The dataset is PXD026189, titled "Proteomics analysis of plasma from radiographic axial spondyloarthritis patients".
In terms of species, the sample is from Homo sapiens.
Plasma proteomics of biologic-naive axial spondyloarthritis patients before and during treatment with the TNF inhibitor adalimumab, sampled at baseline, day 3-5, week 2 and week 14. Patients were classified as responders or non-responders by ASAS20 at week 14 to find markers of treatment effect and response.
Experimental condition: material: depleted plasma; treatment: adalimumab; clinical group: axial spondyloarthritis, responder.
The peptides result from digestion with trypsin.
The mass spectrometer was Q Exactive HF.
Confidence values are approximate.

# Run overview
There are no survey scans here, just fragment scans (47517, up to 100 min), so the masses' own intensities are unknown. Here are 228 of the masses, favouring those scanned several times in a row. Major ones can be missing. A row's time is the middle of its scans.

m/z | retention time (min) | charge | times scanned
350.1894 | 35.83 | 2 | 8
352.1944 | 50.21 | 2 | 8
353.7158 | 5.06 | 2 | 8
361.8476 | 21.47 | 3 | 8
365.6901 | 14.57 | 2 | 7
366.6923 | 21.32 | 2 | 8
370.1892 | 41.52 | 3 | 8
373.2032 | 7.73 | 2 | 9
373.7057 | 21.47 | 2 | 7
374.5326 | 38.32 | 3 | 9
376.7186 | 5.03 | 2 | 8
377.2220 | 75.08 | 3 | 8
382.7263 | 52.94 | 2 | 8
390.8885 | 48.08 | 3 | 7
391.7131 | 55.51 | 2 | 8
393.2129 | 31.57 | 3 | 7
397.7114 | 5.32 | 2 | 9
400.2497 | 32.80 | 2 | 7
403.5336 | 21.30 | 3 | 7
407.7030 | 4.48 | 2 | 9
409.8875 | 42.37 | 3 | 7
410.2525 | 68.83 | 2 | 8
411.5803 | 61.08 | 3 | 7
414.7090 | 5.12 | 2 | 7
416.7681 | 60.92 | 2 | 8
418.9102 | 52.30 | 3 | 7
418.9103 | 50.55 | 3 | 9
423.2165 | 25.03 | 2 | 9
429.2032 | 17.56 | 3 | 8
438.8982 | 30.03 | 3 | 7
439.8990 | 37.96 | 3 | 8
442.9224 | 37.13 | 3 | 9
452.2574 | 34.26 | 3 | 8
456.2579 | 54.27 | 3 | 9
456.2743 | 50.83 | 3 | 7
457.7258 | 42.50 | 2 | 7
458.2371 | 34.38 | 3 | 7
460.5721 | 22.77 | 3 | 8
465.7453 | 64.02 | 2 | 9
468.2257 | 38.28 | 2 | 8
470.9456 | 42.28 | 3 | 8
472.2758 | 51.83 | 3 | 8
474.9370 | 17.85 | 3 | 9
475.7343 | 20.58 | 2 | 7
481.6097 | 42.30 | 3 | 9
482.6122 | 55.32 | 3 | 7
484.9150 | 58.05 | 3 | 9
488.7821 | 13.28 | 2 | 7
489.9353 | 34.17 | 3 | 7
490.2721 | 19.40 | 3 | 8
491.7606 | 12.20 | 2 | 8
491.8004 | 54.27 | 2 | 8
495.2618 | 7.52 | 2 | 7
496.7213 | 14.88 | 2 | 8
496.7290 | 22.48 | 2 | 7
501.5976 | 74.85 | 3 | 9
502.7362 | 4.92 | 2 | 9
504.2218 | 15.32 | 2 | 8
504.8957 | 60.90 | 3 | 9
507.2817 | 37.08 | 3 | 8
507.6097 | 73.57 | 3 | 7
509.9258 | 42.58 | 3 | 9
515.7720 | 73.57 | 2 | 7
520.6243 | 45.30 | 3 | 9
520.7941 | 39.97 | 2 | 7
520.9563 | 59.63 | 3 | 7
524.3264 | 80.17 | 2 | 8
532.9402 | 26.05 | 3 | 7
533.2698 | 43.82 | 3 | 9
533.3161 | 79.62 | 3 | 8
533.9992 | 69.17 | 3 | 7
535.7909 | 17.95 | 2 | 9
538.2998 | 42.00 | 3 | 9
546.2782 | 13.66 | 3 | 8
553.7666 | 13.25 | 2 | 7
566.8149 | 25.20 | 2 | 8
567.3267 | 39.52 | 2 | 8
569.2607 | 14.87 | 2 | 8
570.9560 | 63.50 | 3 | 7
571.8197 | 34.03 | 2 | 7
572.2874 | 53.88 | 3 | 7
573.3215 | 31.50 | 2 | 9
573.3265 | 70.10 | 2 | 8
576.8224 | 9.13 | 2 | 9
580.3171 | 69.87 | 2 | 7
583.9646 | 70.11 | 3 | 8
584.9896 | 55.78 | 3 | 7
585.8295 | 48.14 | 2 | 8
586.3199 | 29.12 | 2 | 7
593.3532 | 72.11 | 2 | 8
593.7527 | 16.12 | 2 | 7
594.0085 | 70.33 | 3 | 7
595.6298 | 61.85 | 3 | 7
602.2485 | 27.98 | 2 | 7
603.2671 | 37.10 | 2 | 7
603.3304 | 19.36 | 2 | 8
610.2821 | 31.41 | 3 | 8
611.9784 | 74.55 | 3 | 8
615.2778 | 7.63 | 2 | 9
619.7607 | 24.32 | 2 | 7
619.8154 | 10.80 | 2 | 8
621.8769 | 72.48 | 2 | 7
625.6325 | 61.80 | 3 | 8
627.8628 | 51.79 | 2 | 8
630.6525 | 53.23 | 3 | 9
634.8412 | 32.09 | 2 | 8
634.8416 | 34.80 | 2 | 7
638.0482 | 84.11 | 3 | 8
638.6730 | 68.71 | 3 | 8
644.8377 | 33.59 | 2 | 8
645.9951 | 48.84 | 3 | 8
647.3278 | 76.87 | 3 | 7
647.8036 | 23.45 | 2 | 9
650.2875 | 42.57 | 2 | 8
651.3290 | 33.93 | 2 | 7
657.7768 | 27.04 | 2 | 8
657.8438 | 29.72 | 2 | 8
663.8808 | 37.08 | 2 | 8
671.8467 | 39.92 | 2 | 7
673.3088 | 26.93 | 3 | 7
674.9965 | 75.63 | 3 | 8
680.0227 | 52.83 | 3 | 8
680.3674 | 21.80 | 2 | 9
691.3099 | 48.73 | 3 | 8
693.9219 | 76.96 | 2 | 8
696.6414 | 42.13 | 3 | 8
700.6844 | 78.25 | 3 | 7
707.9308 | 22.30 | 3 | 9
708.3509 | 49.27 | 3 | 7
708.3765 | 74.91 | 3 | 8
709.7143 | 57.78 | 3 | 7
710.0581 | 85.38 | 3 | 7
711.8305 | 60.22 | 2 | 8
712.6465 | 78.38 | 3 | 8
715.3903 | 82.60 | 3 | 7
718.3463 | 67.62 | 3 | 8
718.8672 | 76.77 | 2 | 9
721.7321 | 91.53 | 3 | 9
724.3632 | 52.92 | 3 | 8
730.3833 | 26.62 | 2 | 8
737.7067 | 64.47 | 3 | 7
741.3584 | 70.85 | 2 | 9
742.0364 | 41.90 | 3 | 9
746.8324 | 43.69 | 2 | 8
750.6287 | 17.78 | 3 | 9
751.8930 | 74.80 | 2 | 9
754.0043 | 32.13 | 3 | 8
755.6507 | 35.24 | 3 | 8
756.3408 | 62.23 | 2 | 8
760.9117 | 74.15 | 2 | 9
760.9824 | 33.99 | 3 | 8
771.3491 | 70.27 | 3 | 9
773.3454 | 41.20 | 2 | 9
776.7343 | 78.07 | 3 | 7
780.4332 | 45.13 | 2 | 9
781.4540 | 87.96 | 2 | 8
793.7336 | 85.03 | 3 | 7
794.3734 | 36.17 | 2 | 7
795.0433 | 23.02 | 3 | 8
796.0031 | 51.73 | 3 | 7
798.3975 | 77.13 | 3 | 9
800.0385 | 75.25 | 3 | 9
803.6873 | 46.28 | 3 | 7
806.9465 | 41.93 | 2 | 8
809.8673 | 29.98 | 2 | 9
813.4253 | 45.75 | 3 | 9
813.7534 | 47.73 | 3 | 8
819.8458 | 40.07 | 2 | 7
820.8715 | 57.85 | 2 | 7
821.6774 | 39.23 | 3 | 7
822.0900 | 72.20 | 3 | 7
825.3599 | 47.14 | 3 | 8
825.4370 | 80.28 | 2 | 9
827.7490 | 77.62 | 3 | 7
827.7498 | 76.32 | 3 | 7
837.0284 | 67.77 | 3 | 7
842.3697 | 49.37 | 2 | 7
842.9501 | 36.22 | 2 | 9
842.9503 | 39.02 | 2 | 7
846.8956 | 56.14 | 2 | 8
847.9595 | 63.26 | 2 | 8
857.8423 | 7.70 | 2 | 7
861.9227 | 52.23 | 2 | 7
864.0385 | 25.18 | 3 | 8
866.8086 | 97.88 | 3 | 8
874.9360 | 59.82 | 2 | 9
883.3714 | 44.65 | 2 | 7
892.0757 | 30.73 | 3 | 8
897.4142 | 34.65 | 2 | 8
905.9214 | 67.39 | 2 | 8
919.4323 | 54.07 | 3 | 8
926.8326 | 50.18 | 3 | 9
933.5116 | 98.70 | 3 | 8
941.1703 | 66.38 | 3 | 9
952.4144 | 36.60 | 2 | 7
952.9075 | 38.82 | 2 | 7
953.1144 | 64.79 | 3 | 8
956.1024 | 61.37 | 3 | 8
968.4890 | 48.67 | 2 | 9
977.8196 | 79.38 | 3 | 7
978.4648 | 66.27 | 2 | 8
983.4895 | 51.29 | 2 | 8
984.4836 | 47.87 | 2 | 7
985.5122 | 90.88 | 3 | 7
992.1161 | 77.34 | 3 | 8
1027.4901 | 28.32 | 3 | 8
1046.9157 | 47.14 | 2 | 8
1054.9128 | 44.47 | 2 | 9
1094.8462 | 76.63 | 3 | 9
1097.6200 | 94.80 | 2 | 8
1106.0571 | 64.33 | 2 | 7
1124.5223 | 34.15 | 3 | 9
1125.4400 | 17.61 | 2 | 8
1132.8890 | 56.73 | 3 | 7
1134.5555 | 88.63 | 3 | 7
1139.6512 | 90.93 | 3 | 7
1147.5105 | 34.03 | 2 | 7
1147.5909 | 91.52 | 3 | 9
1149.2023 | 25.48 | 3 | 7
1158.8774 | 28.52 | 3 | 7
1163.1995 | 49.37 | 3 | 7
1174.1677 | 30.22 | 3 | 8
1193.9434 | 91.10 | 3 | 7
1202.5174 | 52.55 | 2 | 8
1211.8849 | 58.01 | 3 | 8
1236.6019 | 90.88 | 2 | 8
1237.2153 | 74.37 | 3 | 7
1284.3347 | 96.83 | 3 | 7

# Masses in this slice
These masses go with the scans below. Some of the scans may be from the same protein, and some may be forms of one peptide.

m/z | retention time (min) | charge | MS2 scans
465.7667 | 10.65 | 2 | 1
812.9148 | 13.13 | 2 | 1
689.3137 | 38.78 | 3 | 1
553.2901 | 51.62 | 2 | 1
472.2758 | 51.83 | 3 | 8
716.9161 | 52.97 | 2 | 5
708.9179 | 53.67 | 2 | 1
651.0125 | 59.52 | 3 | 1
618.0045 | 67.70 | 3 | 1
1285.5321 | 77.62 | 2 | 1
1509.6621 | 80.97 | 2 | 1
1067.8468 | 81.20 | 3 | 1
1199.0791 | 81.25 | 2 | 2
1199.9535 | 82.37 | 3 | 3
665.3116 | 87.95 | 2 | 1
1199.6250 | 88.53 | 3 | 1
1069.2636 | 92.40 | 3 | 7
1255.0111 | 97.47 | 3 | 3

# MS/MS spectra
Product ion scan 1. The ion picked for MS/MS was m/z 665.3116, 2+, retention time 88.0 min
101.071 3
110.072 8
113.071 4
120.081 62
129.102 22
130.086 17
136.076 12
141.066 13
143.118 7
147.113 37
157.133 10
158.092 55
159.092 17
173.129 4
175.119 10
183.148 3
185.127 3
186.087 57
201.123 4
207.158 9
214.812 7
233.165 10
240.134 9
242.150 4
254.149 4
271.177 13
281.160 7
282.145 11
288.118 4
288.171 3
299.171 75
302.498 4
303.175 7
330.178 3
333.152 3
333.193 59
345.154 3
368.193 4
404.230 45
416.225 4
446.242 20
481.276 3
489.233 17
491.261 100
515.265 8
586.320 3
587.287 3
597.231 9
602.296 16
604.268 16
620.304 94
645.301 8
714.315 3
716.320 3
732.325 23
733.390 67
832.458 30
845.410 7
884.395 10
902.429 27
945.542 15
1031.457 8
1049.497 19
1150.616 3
Labelled peaks:
  147.113 y1 +K
  333.193 y2 +W
  404.230 y3 +A
  491.261 y4 +S
  620.304 y5 +E
  733.390 y6 +L
  1031.457 y8 +FC[Trioxidation]
  186.087 b2 +NA
  299.171 b3 +L
  446.242 b4 +F
  597.231 b5 +C[Trioxidation]
  129.102 y1-H2O
  130.086 y1-NH3
  602.296 y5-H2O
  281.160 b3-H2O
  282.145 b3-NH3
  158.092 a2
  271.177 a3
  157.133 internal AL-CO
  185.127 internal AL
  288.118 internal ESA
  345.154 internal SAW
  120.081 F immonium
  159.092 W immonium
Rank 1: NALFC[Trioxidation]LESAWK
How sure: 90%

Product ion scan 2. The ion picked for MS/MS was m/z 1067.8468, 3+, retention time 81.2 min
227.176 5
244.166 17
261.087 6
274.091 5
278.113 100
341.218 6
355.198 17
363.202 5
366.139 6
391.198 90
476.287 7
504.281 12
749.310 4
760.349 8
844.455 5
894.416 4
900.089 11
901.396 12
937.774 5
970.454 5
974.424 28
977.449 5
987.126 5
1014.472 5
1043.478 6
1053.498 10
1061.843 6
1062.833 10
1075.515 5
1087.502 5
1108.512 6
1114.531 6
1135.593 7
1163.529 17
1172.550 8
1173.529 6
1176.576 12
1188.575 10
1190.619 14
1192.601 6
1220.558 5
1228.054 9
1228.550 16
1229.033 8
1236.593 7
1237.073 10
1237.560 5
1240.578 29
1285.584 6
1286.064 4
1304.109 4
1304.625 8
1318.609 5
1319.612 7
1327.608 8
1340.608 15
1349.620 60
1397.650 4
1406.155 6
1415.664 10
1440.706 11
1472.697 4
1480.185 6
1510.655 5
Labelled peaks:
  244.166 y2 +PK
  749.310 y6
  974.424 y8 +PQ
  1087.502 y9 +L
  1188.575 y10 +T
  1415.664 y12 +VQ
  1472.697 y13 +G
  1172.550 y20^2
  1236.593 y21^2 +K
  1349.620 y23^2 +PE
  1406.155 y24^2 +L
  937.774 y24^3
  278.113 b2 +YN
  391.198 b3 +I
  504.281 b4 +L
  355.198 y3-H2O
  1397.650 y12-H2O
  1163.529 y20-H2O^2
  1228.054 y21-NH3^2
  1340.608 y23-H2O^2
  261.087 b2-NH3
  363.202 a3
  476.287 a4
  1061.843 parent-H2O^3
  227.176 internal IL
  341.218 internal NIL
  1228.550 y21-NH3^2+i
Rank 1: YNILPEKEEFPFALGVQTLPQTC[Carbamidomethyl]DEPK and a potassium ion in place of a proton (+37.956 Da), position not fixed by the fragments
How sure: 40%

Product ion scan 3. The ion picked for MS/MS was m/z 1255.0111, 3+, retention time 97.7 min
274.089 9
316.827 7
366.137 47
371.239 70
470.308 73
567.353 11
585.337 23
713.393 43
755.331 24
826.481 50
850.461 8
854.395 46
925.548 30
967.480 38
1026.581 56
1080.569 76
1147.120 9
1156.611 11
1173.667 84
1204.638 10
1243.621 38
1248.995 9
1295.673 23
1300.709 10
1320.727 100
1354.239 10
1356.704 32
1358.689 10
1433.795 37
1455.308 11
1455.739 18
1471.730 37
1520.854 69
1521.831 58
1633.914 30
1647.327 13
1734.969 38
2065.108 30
Labelled peaks:
  371.239 y3 +PVR
  470.308 y4 +V
  585.337 y5 +D
  713.393 y6 +Q
  826.481 y7 +L
  925.548 y8 +V
  1026.581 y9 +T
  1173.667 y10 +F
  1320.727 y11 +F
  1433.795 y12 +L
  1520.854 y13 +S
  1633.914 y14 +L
  1734.969 y15 +T
  2065.108 y18 +SNQ[Deamidated]
  1455.308 y25^2
  755.331 b7
  854.395 b8 +V
  967.480 b9 +L
  1080.569 b10 +I
  1243.621 b11 +Y
  1356.704 b12 +L
  1471.730 b13 +D
  1295.673 b23^2
  1647.327 b29^2
  1156.611 b21-H2O^2
  1248.995 parent-H2O^3
Rank 1: TEVSSNHVLIYLDKVSNQ[Deamidated]TLSLFFTVLQDVPVR
How sure: 55%
Close rivals: TEVSSNHVLIYLDKVSN[Deamidated]QTLSLFFTVLQDVPVR [25%]; TEVSSNHVLIYLDKVSNQTLSLFFTVLQDVPVR picked at isotope +1 [15%]

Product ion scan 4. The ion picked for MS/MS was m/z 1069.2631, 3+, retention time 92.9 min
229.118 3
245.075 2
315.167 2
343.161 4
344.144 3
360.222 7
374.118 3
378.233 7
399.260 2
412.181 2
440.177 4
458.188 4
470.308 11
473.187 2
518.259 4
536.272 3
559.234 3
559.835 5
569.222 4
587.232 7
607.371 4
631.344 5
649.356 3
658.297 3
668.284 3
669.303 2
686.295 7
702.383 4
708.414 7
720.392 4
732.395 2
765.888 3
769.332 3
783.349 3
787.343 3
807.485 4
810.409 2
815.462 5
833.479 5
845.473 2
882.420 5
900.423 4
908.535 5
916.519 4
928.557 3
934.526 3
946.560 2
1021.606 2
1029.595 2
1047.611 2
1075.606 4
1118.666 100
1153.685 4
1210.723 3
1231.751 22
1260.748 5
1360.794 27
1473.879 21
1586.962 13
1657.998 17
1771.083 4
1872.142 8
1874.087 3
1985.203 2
Labelled peaks:
  470.308 y4
  607.371 y5 +H
  708.414 y6 +T
  807.485 y7 +V
  908.535 y8 +T
  1021.606 y9 +L
  1118.666 y10 +P
  559.835 y10^2
  1231.751 y11 +I
  1360.794 y12 +E
  1473.879 y13 +L
  1586.962 y14 +L
  1657.998 y15 +A
  1771.083 y16 +I
  1872.142 y17 +T
  1985.203 y18 +I
  1153.685 y21^2 +SAY
  1260.748 y23^2 +TL
  343.161 b4
  458.188 b5 +D
  587.232 b6 +E
  686.295 b7 +V
  787.343 b8 +T
  900.423 b9 +L
  440.177 b5-H2O
  569.222 b6-H2O
  668.284 b7-H2O
  769.332 b8-H2O
  882.420 b9-H2O
  315.167 a4
  559.234 a6
  229.118 internal VE
  245.075 internal ED
  344.144 internal VED
  374.118 internal EDE
  399.260 internal ITIA
  473.187 internal VEDE
Rank 1: GGVEDEVTLSAYITIALLEIPLTVTHPVVR
How sure: 99%

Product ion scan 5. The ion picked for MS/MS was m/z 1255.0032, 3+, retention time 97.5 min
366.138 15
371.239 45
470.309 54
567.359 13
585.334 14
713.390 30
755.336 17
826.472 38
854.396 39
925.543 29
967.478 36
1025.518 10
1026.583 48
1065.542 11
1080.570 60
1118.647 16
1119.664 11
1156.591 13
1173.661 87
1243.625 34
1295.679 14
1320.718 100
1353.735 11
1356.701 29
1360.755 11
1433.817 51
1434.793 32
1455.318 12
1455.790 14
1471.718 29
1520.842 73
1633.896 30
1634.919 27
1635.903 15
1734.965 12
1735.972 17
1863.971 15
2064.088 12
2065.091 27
Labelled peaks:
  371.239 y3 +PVR
  470.309 y4 +V
  585.334 y5 +D
  713.390 y6 +Q
  826.472 y7 +L
  925.543 y8 +V
  1026.583 y9 +T
  1173.661 y10 +F
  1320.718 y11 +F
  1433.817 y12 +L
  1520.842 y13 +S
  1734.965 y15 +TL
  2065.091 y18 +SNQ[Deamidated]
  1455.318 y25^2
  755.336 b7
  854.396 b8 +V
  967.478 b9 +L
  1080.570 b10 +I
  1243.625 b11 +Y
  1356.701 b12 +L
  1471.718 b13 +D
  1065.542 b19^2
  1295.679 b23^2
  1156.591 b21-H2O^2
  1735.972 y15+i
Rank 1: TEVSSNHVLIYLDKVSNQ[Deamidated]TLSLFFTVLQDVPVR
How sure: 65%
Close rivals: TEVSSNHVLIYLDKVSN[Deamidated]QTLSLFFTVLQDVPVR [30%]
The site of the modification is ambiguous.

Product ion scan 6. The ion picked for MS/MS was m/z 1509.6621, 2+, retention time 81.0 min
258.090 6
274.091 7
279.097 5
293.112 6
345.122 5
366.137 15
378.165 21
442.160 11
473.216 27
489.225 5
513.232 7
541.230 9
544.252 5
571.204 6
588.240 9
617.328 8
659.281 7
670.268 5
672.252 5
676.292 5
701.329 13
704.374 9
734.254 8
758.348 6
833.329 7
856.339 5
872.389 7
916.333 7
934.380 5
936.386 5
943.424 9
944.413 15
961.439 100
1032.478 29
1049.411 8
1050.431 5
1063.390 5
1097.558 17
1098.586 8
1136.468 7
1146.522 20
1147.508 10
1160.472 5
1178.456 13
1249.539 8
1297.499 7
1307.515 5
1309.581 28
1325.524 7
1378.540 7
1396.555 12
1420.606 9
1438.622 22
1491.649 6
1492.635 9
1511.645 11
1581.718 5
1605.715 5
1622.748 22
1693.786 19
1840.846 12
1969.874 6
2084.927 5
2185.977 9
Labelled peaks:
  489.225 y5
  617.328 y6 +K
  961.439 y9 +PC[Carbamidomethyl]S
  1032.478 y10 +A
  1146.522 y11 +N
  1309.581 y12 +Y
  1438.622 y13 +E
  1622.748 y15 +IA
  1693.786 y16 +A
  1840.846 y17 +F
  1969.874 y18 +E
  2084.927 y19 +D
  2185.977 y20 +T
  378.165 b3 +VYD
  541.230 b4 +Y
  833.329 b6 +YE
  934.380 b7 +T
  1049.411 b8 +D
  1178.456 b9 +E
  1325.524 b10 +F
  1396.555 b11 +A
  943.424 y9-H2O
  944.413 y9-NH3
  1420.606 y13-H2O
  1492.635 y14-NH3
  1605.715 y15-NH3
  1307.515 b10-H2O
  1378.540 b11-H2O
  1491.649 b12-H2O
  513.232 a4
  258.090 internal PC[Carbamidomethyl]
  279.097 internal YD
  293.112 internal YE
  345.122 internal PC[Carbamidomethyl]S
  442.160 internal YDY
  473.216 internal PC[Carbamidomethyl]SK
  571.204 internal DYYE
  701.329 internal PC[Carbamidomethyl]SKDL
Rank 1: VYDYYETDEFAIAEYNAPC[Carbamidomethyl]SKDLGNA
How sure: 90%

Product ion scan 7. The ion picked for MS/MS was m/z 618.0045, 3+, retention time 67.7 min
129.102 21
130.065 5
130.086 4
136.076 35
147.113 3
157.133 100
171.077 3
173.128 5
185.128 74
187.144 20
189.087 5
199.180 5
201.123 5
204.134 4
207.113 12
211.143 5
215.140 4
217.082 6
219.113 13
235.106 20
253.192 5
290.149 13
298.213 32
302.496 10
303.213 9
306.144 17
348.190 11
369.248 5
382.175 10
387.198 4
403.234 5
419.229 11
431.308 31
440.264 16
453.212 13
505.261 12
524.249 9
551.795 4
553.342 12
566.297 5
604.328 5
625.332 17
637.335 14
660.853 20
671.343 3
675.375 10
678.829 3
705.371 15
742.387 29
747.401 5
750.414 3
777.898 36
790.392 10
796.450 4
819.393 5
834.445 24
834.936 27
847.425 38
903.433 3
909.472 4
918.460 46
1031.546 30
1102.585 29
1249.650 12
Labelled peaks:
  147.113 y1 +K
  303.213 y2 +R
  431.308 y3 +K
  675.375 y5 +Q[Deamidated]D
  847.425 y7 +GN[Deamidated]
  918.460 y8 +A
  1031.546 y9 +L
  1102.585 y10 +A
  551.795 y10^2
  1249.650 y11 +F
  625.332 y11^2
  660.853 y12^2 +A
  742.387 y13^2 +Y
  777.898 y14^2 +A
  834.445 y15^2 +L
  185.128 b2 +AL
  298.213 b3 +L
  369.248 b4 +A
  750.414 b7 +YAF
  129.102 y1-H2O
  130.086 y1-NH3
  157.133 a2
  207.113 internal AY-CO
  219.113 internal AF
  235.106 internal AY
  290.149 internal AFA
  306.144 internal AYA
  348.190 internal LAY
  382.175 internal YAF
  403.234 internal AFAL
  419.229 internal LAYA
  453.212 internal AYAF
  136.076 Y immonium
Rank 1: ALLAYAFALAGN[Deamidated]Q[Deamidated]DKRK
How sure: 98%

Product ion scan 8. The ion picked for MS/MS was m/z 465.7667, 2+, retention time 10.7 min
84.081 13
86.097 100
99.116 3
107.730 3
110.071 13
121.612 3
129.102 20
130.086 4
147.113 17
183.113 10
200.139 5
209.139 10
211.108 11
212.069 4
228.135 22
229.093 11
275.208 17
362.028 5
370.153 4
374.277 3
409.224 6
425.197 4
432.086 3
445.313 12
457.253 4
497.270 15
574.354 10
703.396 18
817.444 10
Labelled peaks:
  147.113 y1 +K
  275.208 y2 +K
  374.277 y3 +V
  445.313 y4 +A
  574.354 y5 +E
  703.396 y6 +E
  817.444 y7 +N
  409.224 y7^2
  228.135 b2 +LN
  129.102 y1-H2O
  130.086 y1-NH3
  211.108 b2-NH3
  200.139 a2
  457.253 parent-NH3^2
  84.081 K-NH3 immonium
  86.097 L/I immonium
Rank 1: LNEEAVKK
How sure: 99%

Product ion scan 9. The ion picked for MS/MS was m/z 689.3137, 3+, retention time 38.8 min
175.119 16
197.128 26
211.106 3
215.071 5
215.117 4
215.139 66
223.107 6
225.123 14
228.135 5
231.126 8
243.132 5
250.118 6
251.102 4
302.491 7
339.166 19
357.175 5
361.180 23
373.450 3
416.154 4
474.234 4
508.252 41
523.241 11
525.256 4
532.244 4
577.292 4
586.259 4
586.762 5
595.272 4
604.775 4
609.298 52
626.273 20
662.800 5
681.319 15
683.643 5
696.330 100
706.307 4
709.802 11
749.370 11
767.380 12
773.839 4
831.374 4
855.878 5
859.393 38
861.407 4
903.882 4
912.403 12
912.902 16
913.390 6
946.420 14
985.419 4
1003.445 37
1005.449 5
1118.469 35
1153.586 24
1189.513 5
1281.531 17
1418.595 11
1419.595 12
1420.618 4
Labelled peaks:
  175.119 y1 +R
  361.180 y3 +GE
  508.252 y4 +F
  609.298 y5 +T
  696.330 y6 +S
  859.393 y7 +Y
  946.420 y8 +S
  1003.445 y9 +G
  1118.469 y10 +D
  1281.531 y11 +Y
  1418.595 y12 +H
  709.802 y12^2
  773.839 y13^2 +K
  912.403 y15^2 +NY
  243.132 b2 +Q[Deamidated]L
  357.175 b3 +N
  532.244 b8^2
  985.419 y9-H2O
  903.882 y15-NH3^2
  225.123 b2-H2O
  339.166 b3-H2O
  767.380 b6-H2O
  523.241 b8-H2O^2
  1189.513 b10-H2O
  595.272 b10-H2O^2
  215.139 a2
  683.643 parent-NH3^3
  223.107 internal SY-CO
  228.135 internal LN
  251.102 internal SY
  416.154 internal HYD
  912.902 y15^2+i
  1419.595 y12+i
Rank 1: Q[Deamidated]LNYKHYDGSYSTFGER
How sure: 98%

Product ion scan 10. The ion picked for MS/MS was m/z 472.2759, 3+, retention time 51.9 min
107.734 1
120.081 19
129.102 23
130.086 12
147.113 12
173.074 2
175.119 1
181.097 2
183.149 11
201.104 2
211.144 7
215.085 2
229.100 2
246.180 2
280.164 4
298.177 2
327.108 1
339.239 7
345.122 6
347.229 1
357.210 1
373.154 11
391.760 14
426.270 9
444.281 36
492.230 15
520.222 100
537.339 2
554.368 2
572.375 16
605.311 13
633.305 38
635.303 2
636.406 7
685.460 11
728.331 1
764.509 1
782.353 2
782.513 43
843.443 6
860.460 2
Labelled peaks:
  147.113 y1 +K
  246.180 y2 +V
  347.229 y3 +T
  444.281 y4 +P
  572.375 y5 +K
  685.460 y6 +L
  782.513 y7 +P
  391.760 y7^2
  373.154 b4
  520.222 b5 +F
  633.305 b6 +I
  843.443 b8 +PL
  129.102 y1-H2O
  130.086 y1-NH3
  426.270 y4-H2O
  554.368 y5-H2O
  764.509 y7-H2O
  229.100 b2-H2O
  492.230 a5
  605.311 a6
  183.149 internal IP-CO
  211.144 internal IP
  280.164 internal PTV-H2O
  298.177 internal PTV
  339.239 internal PLK
  537.339 internal PLKPT
  636.406 internal PLKPTV
  120.081 F immonium
Rank 1: M[Oxidation]VS[Dehydrated]GFIPLKPTVK
How sure: 75%

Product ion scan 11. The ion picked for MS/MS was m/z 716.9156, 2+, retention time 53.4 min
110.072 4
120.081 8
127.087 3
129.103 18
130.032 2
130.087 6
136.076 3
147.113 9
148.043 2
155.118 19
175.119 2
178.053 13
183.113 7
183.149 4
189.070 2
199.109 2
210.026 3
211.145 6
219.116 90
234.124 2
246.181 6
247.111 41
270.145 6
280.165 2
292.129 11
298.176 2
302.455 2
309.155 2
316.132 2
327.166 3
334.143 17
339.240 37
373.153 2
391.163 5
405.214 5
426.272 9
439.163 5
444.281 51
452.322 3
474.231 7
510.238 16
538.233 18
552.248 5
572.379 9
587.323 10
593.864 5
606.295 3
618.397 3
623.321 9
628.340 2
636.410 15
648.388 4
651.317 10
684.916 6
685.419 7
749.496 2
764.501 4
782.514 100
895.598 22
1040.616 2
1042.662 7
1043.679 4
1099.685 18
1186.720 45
Labelled peaks:
  147.113 y1 +K
  246.181 y2 +V
  444.281 y4 +PT
  572.379 y5 +K
  782.514 y7 +PL
  895.598 y8 +I
  1042.662 y9 +F
  1099.685 y10 +G
  1186.720 y11 +S
  593.864 y11^2
  247.111 b2 +M[Oxidation]V
  334.143 b3 +S
  391.163 b4 +G
  538.233 b5 +F
  651.317 b6 +I
  129.103 y1-H2O
  130.087 y1-NH3
  426.272 y4-H2O
  764.501 y7-H2O
  183.113 b2-CH4SO
  270.145 b3-CH4SO
  316.132 b3-H2O
  327.166 b4-CH4SO
  373.153 b4-H2O
  474.231 b5-CH4SO
  587.323 b6-CH4SO
  219.116 a2
  510.238 a5
  623.321 a6
  684.916 parent-CH4SO^2
  183.149 internal IP-CO
  199.109 internal PT
  211.145 internal IP
  280.165 internal PTV-H2O
  292.129 internal SGF
  298.176 internal PTV
  339.240 internal PLK
  405.214 internal SGFI
  452.322 internal IPLK
  636.410 internal PLKPTV
  120.081 F immonium
  685.419 parent-CH4SO^2+i
Rank 1: M[Oxidation]VSGFIPLKPTVK
How sure: 99%

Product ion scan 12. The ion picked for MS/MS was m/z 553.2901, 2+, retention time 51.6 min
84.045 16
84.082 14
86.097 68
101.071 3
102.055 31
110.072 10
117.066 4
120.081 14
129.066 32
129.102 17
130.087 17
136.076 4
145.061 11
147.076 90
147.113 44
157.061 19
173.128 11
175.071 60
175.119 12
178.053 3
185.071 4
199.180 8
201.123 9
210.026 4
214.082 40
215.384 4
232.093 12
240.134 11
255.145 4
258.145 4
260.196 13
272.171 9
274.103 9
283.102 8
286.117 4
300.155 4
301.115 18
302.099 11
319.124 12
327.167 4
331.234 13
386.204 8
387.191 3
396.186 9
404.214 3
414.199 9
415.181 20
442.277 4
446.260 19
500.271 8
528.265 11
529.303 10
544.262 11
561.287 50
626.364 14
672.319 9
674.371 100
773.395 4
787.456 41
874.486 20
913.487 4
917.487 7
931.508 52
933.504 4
Labelled peaks:
  147.113 y1 +K
  260.196 y2 +I
  331.234 y3 +A
  446.260 y4 +N[Deamidated]
  561.287 y5 +N[Deamidated]
  674.371 y6 +L
  787.456 y7 +L
  874.486 y8 +S
  931.508 y9 +G
  175.071 b2 +SS
  232.093 b3 +G
  319.124 b4 +S
  129.102 y1-H2O
  130.087 y1-NH3
  544.262 y5-NH3
  157.061 b2-H2O
  214.082 b3-H2O
  301.115 b4-H2O
  414.199 b5-H2O
  147.076 a2
  117.066 internal SG-CO
  145.061 internal SG
  173.128 internal SL-CO
  201.123 internal SL
  240.134 internal GSL-H2O
  258.145 internal GSL
  300.155 internal N[Deamidated]AI
  302.099 internal N[Deamidated]N[Deamidated]A
  415.181 internal LN[Deamidated]N[Deamidated]A
  84.082 K-NH3 immonium
  86.097 L/I immonium
Rank 1: SSGSLLN[Deamidated]N[Deamidated]AIK
How sure: 99%

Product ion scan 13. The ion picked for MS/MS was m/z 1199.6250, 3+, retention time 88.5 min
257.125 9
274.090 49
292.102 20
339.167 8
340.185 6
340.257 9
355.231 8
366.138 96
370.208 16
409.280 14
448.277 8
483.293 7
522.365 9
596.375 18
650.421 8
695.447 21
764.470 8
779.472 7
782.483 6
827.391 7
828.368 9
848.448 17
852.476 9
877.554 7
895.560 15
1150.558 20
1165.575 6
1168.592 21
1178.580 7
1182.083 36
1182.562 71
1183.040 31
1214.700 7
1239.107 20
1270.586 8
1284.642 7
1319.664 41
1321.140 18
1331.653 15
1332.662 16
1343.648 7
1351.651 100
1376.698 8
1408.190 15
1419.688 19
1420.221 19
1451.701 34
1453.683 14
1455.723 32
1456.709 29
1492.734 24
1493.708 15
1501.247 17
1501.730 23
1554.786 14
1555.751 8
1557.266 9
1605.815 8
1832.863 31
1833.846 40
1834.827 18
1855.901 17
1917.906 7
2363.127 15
Labelled peaks:
  448.277 y4
  852.476 y7 +YLQ
  1168.592 y10 +GC[Carbamidomethyl]V
  1455.723 y13 +TGE
  1554.786 y14 +V
  2363.127 y21
  1182.083 y21^2
  1351.651 y24^2 +PEL
  1408.190 y25^2 +L
  1451.701 y26^2 +S
  1501.247 y27^2 +V
  340.257 b3 +LLL
  596.375 b5 +QQ
  695.447 b6 +V
  782.483 b7 +S
  895.560 b8 +L
  1319.664 y24-CH4SO^2
  1492.734 y27-NH3^2
  764.470 b7-H2O
  877.554 b8-H2O
  340.185 internal LPE
  355.231 internal LLQ
  370.208 internal LQQ
  483.293 internal LLQQ
Rank 1: LLLQQVSLPELPGEYSM[Oxidation]KVTGEGC[Carbamidomethyl]VYLQTSLK
How sure: 90%

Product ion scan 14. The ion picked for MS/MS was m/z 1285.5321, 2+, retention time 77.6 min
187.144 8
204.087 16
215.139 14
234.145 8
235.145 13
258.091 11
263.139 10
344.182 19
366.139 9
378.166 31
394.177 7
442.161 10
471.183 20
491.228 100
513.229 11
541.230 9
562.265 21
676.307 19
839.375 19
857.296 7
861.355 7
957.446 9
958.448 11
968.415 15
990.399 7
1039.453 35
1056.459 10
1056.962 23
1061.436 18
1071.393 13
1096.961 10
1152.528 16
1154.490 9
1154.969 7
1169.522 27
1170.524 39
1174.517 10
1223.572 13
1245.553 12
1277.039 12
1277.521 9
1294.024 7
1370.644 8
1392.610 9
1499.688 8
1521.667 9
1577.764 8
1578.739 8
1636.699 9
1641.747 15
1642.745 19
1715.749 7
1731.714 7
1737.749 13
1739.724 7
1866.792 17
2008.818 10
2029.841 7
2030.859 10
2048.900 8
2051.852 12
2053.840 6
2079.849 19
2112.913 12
Against scan 6, this peptide measures about 448.26 Da lighter. The peaks in common include that scan's b3 and b4. Moved by the same mass: that scan's y19 to 1636.699 (y14 here), y20 to 1737.749 (y15 here).
Labelled peaks:
  234.145 y2 +SK
  394.177 y3 +C[Carbamidomethyl]
  491.228 y4 +P
  562.265 y5 +A
  676.307 y6 +N
  839.375 y7 +Y
  968.415 y8 +E
  1039.453 y9 +A
  1152.528 y10 +I
  1223.572 y11 +A
  1370.644 y12 +F
  1499.688 y13 +E
  1636.699 y14 +D[Cation:Na]
  1737.749 y15 +T
  1866.792 y16 +E
  2029.841 y17 +Y
  1096.961 y18^2 +Y
  263.139 b2 +VY
  378.166 b3 +D
  541.230 b4 +Y
  1071.393 b8
  1731.714 b14
  2008.818 b16 +YN
  2079.849 b17 +A
  235.145 a2
  2051.852 a17
  258.091 internal PC[Carbamidomethyl]
  442.161 internal YDY
  2030.859 y17+i
Rank 1: VYDYYETDEFAIAEYNAPC[Carbamidomethyl]SK with a sodium ion in place of a proton (+21.982 Da) (unlocalised)
How sure: 90%

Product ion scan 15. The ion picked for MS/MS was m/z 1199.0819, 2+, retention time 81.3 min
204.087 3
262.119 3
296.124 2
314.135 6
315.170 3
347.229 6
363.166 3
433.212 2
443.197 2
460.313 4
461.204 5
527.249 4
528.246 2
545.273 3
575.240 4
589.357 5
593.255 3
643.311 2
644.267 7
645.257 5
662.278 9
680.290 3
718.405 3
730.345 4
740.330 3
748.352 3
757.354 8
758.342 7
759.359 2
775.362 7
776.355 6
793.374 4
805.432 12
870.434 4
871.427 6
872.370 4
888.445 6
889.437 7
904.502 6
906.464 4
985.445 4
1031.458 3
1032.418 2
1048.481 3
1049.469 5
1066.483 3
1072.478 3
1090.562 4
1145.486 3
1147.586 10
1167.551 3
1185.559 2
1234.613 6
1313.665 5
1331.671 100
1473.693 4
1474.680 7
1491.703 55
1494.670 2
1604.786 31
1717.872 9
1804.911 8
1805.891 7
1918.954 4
Labelled peaks:
  347.229 y3 +SLK
  460.313 y4 +L
  589.357 y5 +E
  718.405 y6 +E
  805.432 y7 +S
  904.502 y8 +V
  1090.562 y10 +GE
  1147.586 y11 +G
  1234.613 y12 +S
  1331.671 y13 +P
  1491.703 y14 +C[Carbamidomethyl]
  1604.786 y15 +L
  1717.872 y16 +L
  1804.911 y17 +S
  1918.954 y18 +N
  593.255 b5
  680.290 b6 +S
  793.374 b7 +L
  906.464 b8 +L
  1066.483 b9 +C[Carbamidomethyl]
  1313.665 y13-H2O
  1473.693 y14-H2O
  1474.680 y14-NH3
  314.135 b3-H2O
  461.204 b4-H2O
  662.278 b6-H2O
  775.362 b7-H2O
  776.355 b7-NH3
  888.445 b8-H2O
  889.437 b8-NH3
  1048.481 b9-H2O
  1049.469 b9-NH3
  262.119 internal FN
  315.170 internal NSL
  363.166 internal TFN
  527.249 internal PSGGEV
Rank 1: ETTFNSLLC[Carbamidomethyl]PSGGEVSEELSLK
How sure: 99%

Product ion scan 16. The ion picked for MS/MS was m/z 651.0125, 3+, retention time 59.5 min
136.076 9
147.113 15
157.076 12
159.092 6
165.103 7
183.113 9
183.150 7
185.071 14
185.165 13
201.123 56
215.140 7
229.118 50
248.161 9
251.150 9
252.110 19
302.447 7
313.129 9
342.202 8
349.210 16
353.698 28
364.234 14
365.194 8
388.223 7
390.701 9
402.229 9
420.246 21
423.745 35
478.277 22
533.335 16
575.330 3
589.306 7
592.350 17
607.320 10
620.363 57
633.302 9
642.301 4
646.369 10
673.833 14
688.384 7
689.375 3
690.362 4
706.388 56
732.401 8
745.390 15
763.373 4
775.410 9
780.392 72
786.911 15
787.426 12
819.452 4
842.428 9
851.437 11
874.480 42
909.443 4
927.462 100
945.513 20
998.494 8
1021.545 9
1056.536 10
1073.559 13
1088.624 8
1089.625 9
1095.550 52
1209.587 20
Labelled peaks:
  775.410 y13^2
  201.123 b2 +VT
  1073.559 b10
  732.401 y6-NH3
  183.113 b2-H2O
  1056.536 b10-NH3
Rank 1: VTISVDTSRNQFSLNLR picked at isotope +1
How sure: 15%
Close rivals: VTISVDTSRN[Deamidated]QFSLNLR [10%]; VTISVDTSRNQFSLN[Deamidated]LR [5%]; VTISVDTSRNQ[Deamidated]FSLNLR [5%]
The 1 Da shift has two readings: isotope or deamidation.

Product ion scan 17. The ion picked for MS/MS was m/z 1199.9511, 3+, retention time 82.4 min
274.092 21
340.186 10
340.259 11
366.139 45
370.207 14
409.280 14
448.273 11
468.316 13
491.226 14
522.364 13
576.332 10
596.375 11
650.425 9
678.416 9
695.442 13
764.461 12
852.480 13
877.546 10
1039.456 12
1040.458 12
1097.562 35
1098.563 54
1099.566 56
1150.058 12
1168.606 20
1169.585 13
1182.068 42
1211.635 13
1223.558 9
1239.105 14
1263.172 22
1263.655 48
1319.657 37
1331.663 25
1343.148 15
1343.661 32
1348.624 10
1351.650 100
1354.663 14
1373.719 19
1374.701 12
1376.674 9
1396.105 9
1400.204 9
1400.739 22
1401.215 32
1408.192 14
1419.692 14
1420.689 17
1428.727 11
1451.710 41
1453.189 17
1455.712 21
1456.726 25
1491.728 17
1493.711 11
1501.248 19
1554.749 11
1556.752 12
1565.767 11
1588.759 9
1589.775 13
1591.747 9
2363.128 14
Labelled peaks:
  448.273 y4
  576.332 y5 +Q
  852.480 y7 +YL
  1168.606 y10 +GC[Carbamidomethyl]V
  1354.663 y12 +GE
  1455.712 y13 +T
  2363.128 y21
  1182.068 y21^2
  1351.650 y24^2 +PEL
  1408.192 y25^2 +L
  1451.710 y26^2 +S
  1501.248 y27^2 +V
  340.259 b3 +LLL
  468.316 b4 +Q
  596.375 b5 +Q
  695.442 b6 +V
  1150.058 y21-CH4SO^2
  1319.657 y24-CH4SO^2
  1343.148 y24-NH3^2
  1556.752 y28-NH3^2
  678.416 b6-NH3
  764.461 b7-H2O
  877.546 b8-H2O
  340.186 internal LPE
  370.207 internal LQQ
  1343.661 y24-NH3^2+i
  1456.726 y13+i
Rank 1: LLLQQVSLPELPGEYSM[Oxidation]KVTGEGC[Carbamidomethyl]VYLQTSLK picked at isotope +1
How sure: 90%

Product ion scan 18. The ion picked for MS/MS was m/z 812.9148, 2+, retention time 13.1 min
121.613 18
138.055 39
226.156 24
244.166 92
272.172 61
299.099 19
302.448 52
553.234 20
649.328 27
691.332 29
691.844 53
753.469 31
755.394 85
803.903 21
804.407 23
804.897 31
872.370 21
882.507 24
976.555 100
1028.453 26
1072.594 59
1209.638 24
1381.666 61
Labelled peaks:
  244.166 y2 +PK
  753.469 y6
  882.507 y7 +E
  1072.594 y8 +W[Trp->Kynurenin]
  1209.638 y9 +H
  755.394 y12^2 +NSV
  553.234 b5
  872.370 b7 +W[Trp->Kynurenin]E
  1028.453 b8 +R
  1381.666 b11 +PQK
  691.332 b11^2
  226.156 y2-H2O
  299.099 b3-H2O
  803.903 parent-H2O^2
  804.407 parent-NH3^2
Rank 1: DNSVHW[Trp->Kynurenin]ERPQKPK
How sure: 90%

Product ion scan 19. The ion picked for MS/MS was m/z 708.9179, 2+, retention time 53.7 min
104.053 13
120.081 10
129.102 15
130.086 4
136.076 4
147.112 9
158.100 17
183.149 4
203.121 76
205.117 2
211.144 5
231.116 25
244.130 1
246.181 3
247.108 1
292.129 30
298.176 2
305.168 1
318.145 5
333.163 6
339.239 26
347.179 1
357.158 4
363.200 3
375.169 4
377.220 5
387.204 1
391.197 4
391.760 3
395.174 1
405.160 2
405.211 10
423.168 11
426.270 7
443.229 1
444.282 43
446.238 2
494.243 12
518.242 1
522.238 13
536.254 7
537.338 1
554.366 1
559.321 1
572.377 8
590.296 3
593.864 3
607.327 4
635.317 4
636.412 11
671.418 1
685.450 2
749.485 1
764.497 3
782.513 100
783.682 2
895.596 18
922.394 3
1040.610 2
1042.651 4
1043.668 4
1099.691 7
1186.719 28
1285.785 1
Relative to scan 11, the neutral mass is about 16.00 Da lighter. Shared peaks include that scan's y2, y4, y5, y7, y8, y10, y11 and y11^2. Shifted by that mass: that scan's b2 to 231.116, b3 to 318.145, b4 to 375.169, b5 to 522.238, b6 to 635.317.
Labelled peaks:
  147.112 y1 +K
  246.181 y2 +V
  444.282 y4 +PT
  572.377 y5 +K
  782.513 y7 +PL
  391.760 y7^2
  895.596 y8 +I
  1099.691 y10 +GF
  1186.719 y11 +S
  593.864 y11^2
  1285.785 y12 +V
  231.116 b2 +MV
  318.145 b3 +S
  375.169 b4 +G
  522.238 b5 +F
  635.317 b6 +I
  129.102 y1-H2O
  130.086 y1-NH3
  426.270 y4-H2O
  554.366 y5-H2O
  764.497 y7-H2O
  357.158 b4-H2O
  203.121 a2
  494.243 a5
  607.327 a6
  183.149 internal IP-CO
  211.144 internal IP
  244.130 internal VSG
  292.129 internal SGF
  298.176 internal PTV
  339.239 internal PLK
  391.197 internal VSGF
  405.211 internal SGFI
  537.338 internal PLKPT
  104.053 M immonium
  120.081 F immonium
Rank 1: MVSGFIPLKPTVK
How sure: 99%

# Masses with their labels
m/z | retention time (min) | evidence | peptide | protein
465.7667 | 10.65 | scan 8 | LNEEAVKK | A2M
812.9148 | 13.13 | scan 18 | DNSVHW[Trp->Kynurenin]ERPQKPK | A2M
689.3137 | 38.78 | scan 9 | Q[Deamidated]LNYKHYDGSYSTFGER | A2M
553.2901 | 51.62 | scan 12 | SSGSLLN[Deamidated]N[Deamidated]AIK | A2M (or a close relative)
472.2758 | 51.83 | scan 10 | M[Oxidation]VS[Dehydrated]GFIPLKPTVK (uncertain) | A2M (or a close relative), if the peptide is right
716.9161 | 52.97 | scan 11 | M[Oxidation]VSGFIPLKPTVK | A2M (or a close relative)
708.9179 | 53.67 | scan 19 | MVSGFIPLKPTVK | A2M (or a close relative)
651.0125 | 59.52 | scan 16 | VTISVDTSRNQFSLNLR picked at isotope +1 (only a guess) | Immunoglobulin delta heavy chain (P0DOX3), if the peptide is right
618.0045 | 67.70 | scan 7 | ALLAYAFALAGN[Deamidated]Q[Deamidated]DKRK | A2M
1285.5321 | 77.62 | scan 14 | VYDYYETDEFAIAEYNAPC[Carbamidomethyl]SK and a sodium ion in place of a proton (+21.982 Da), position not fixed by the fragments | A2M
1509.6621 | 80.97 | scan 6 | VYDYYETDEFAIAEYNAPC[Carbamidomethyl]SKDLGNA | A2M
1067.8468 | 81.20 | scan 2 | YNILPEKEEFPFALGVQTLPQTC[Carbamidomethyl]DEPK, carrying a potassium ion in place of a proton (+37.956 Da) at an undetermined site (only a guess) | A2M, if the peptide is right
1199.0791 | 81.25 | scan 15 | ETTFNSLLC[Carbamidomethyl]PSGGEVSEELSLK | A2M
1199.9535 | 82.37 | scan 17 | LLLQQVSLPELPGEYSM[Oxidation]KVTGEGC[Carbamidomethyl]VYLQTSLK picked at isotope +1 | A2M
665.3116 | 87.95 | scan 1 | NALFC[Trioxidation]LESAWK | A2M
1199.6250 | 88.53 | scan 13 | LLLQQVSLPELPGEYSM[Oxidation]KVTGEGC[Carbamidomethyl]VYLQTSLK | A2M
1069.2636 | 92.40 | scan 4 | GGVEDEVTLSAYITIALLEIPLTVTHPVVR | A2M
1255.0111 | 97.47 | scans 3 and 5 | TEVSSNHVLIYLDKVSNQ[Deamidated]TLSLFFTVLQDVPVR (site uncertain) | A2M

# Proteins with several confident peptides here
- Scans 1, 3, 4, 5, 6, 7, 8, 9, 11, 12, 13, 14, 15, 17, 18 and 19: 13 peptides of Alpha-2-macroglobulin (A2M, P01023). These scans cover residues 913-934, 1015-1031, 1082-1133, 1148-1164, 1170-1190, 1298-1329, 1385-1397, 1408-1440 and 1449-1474 of its 1474 residues. 2 of the peptides could also come from a close relative. Scans 2 and 10 may belong here too.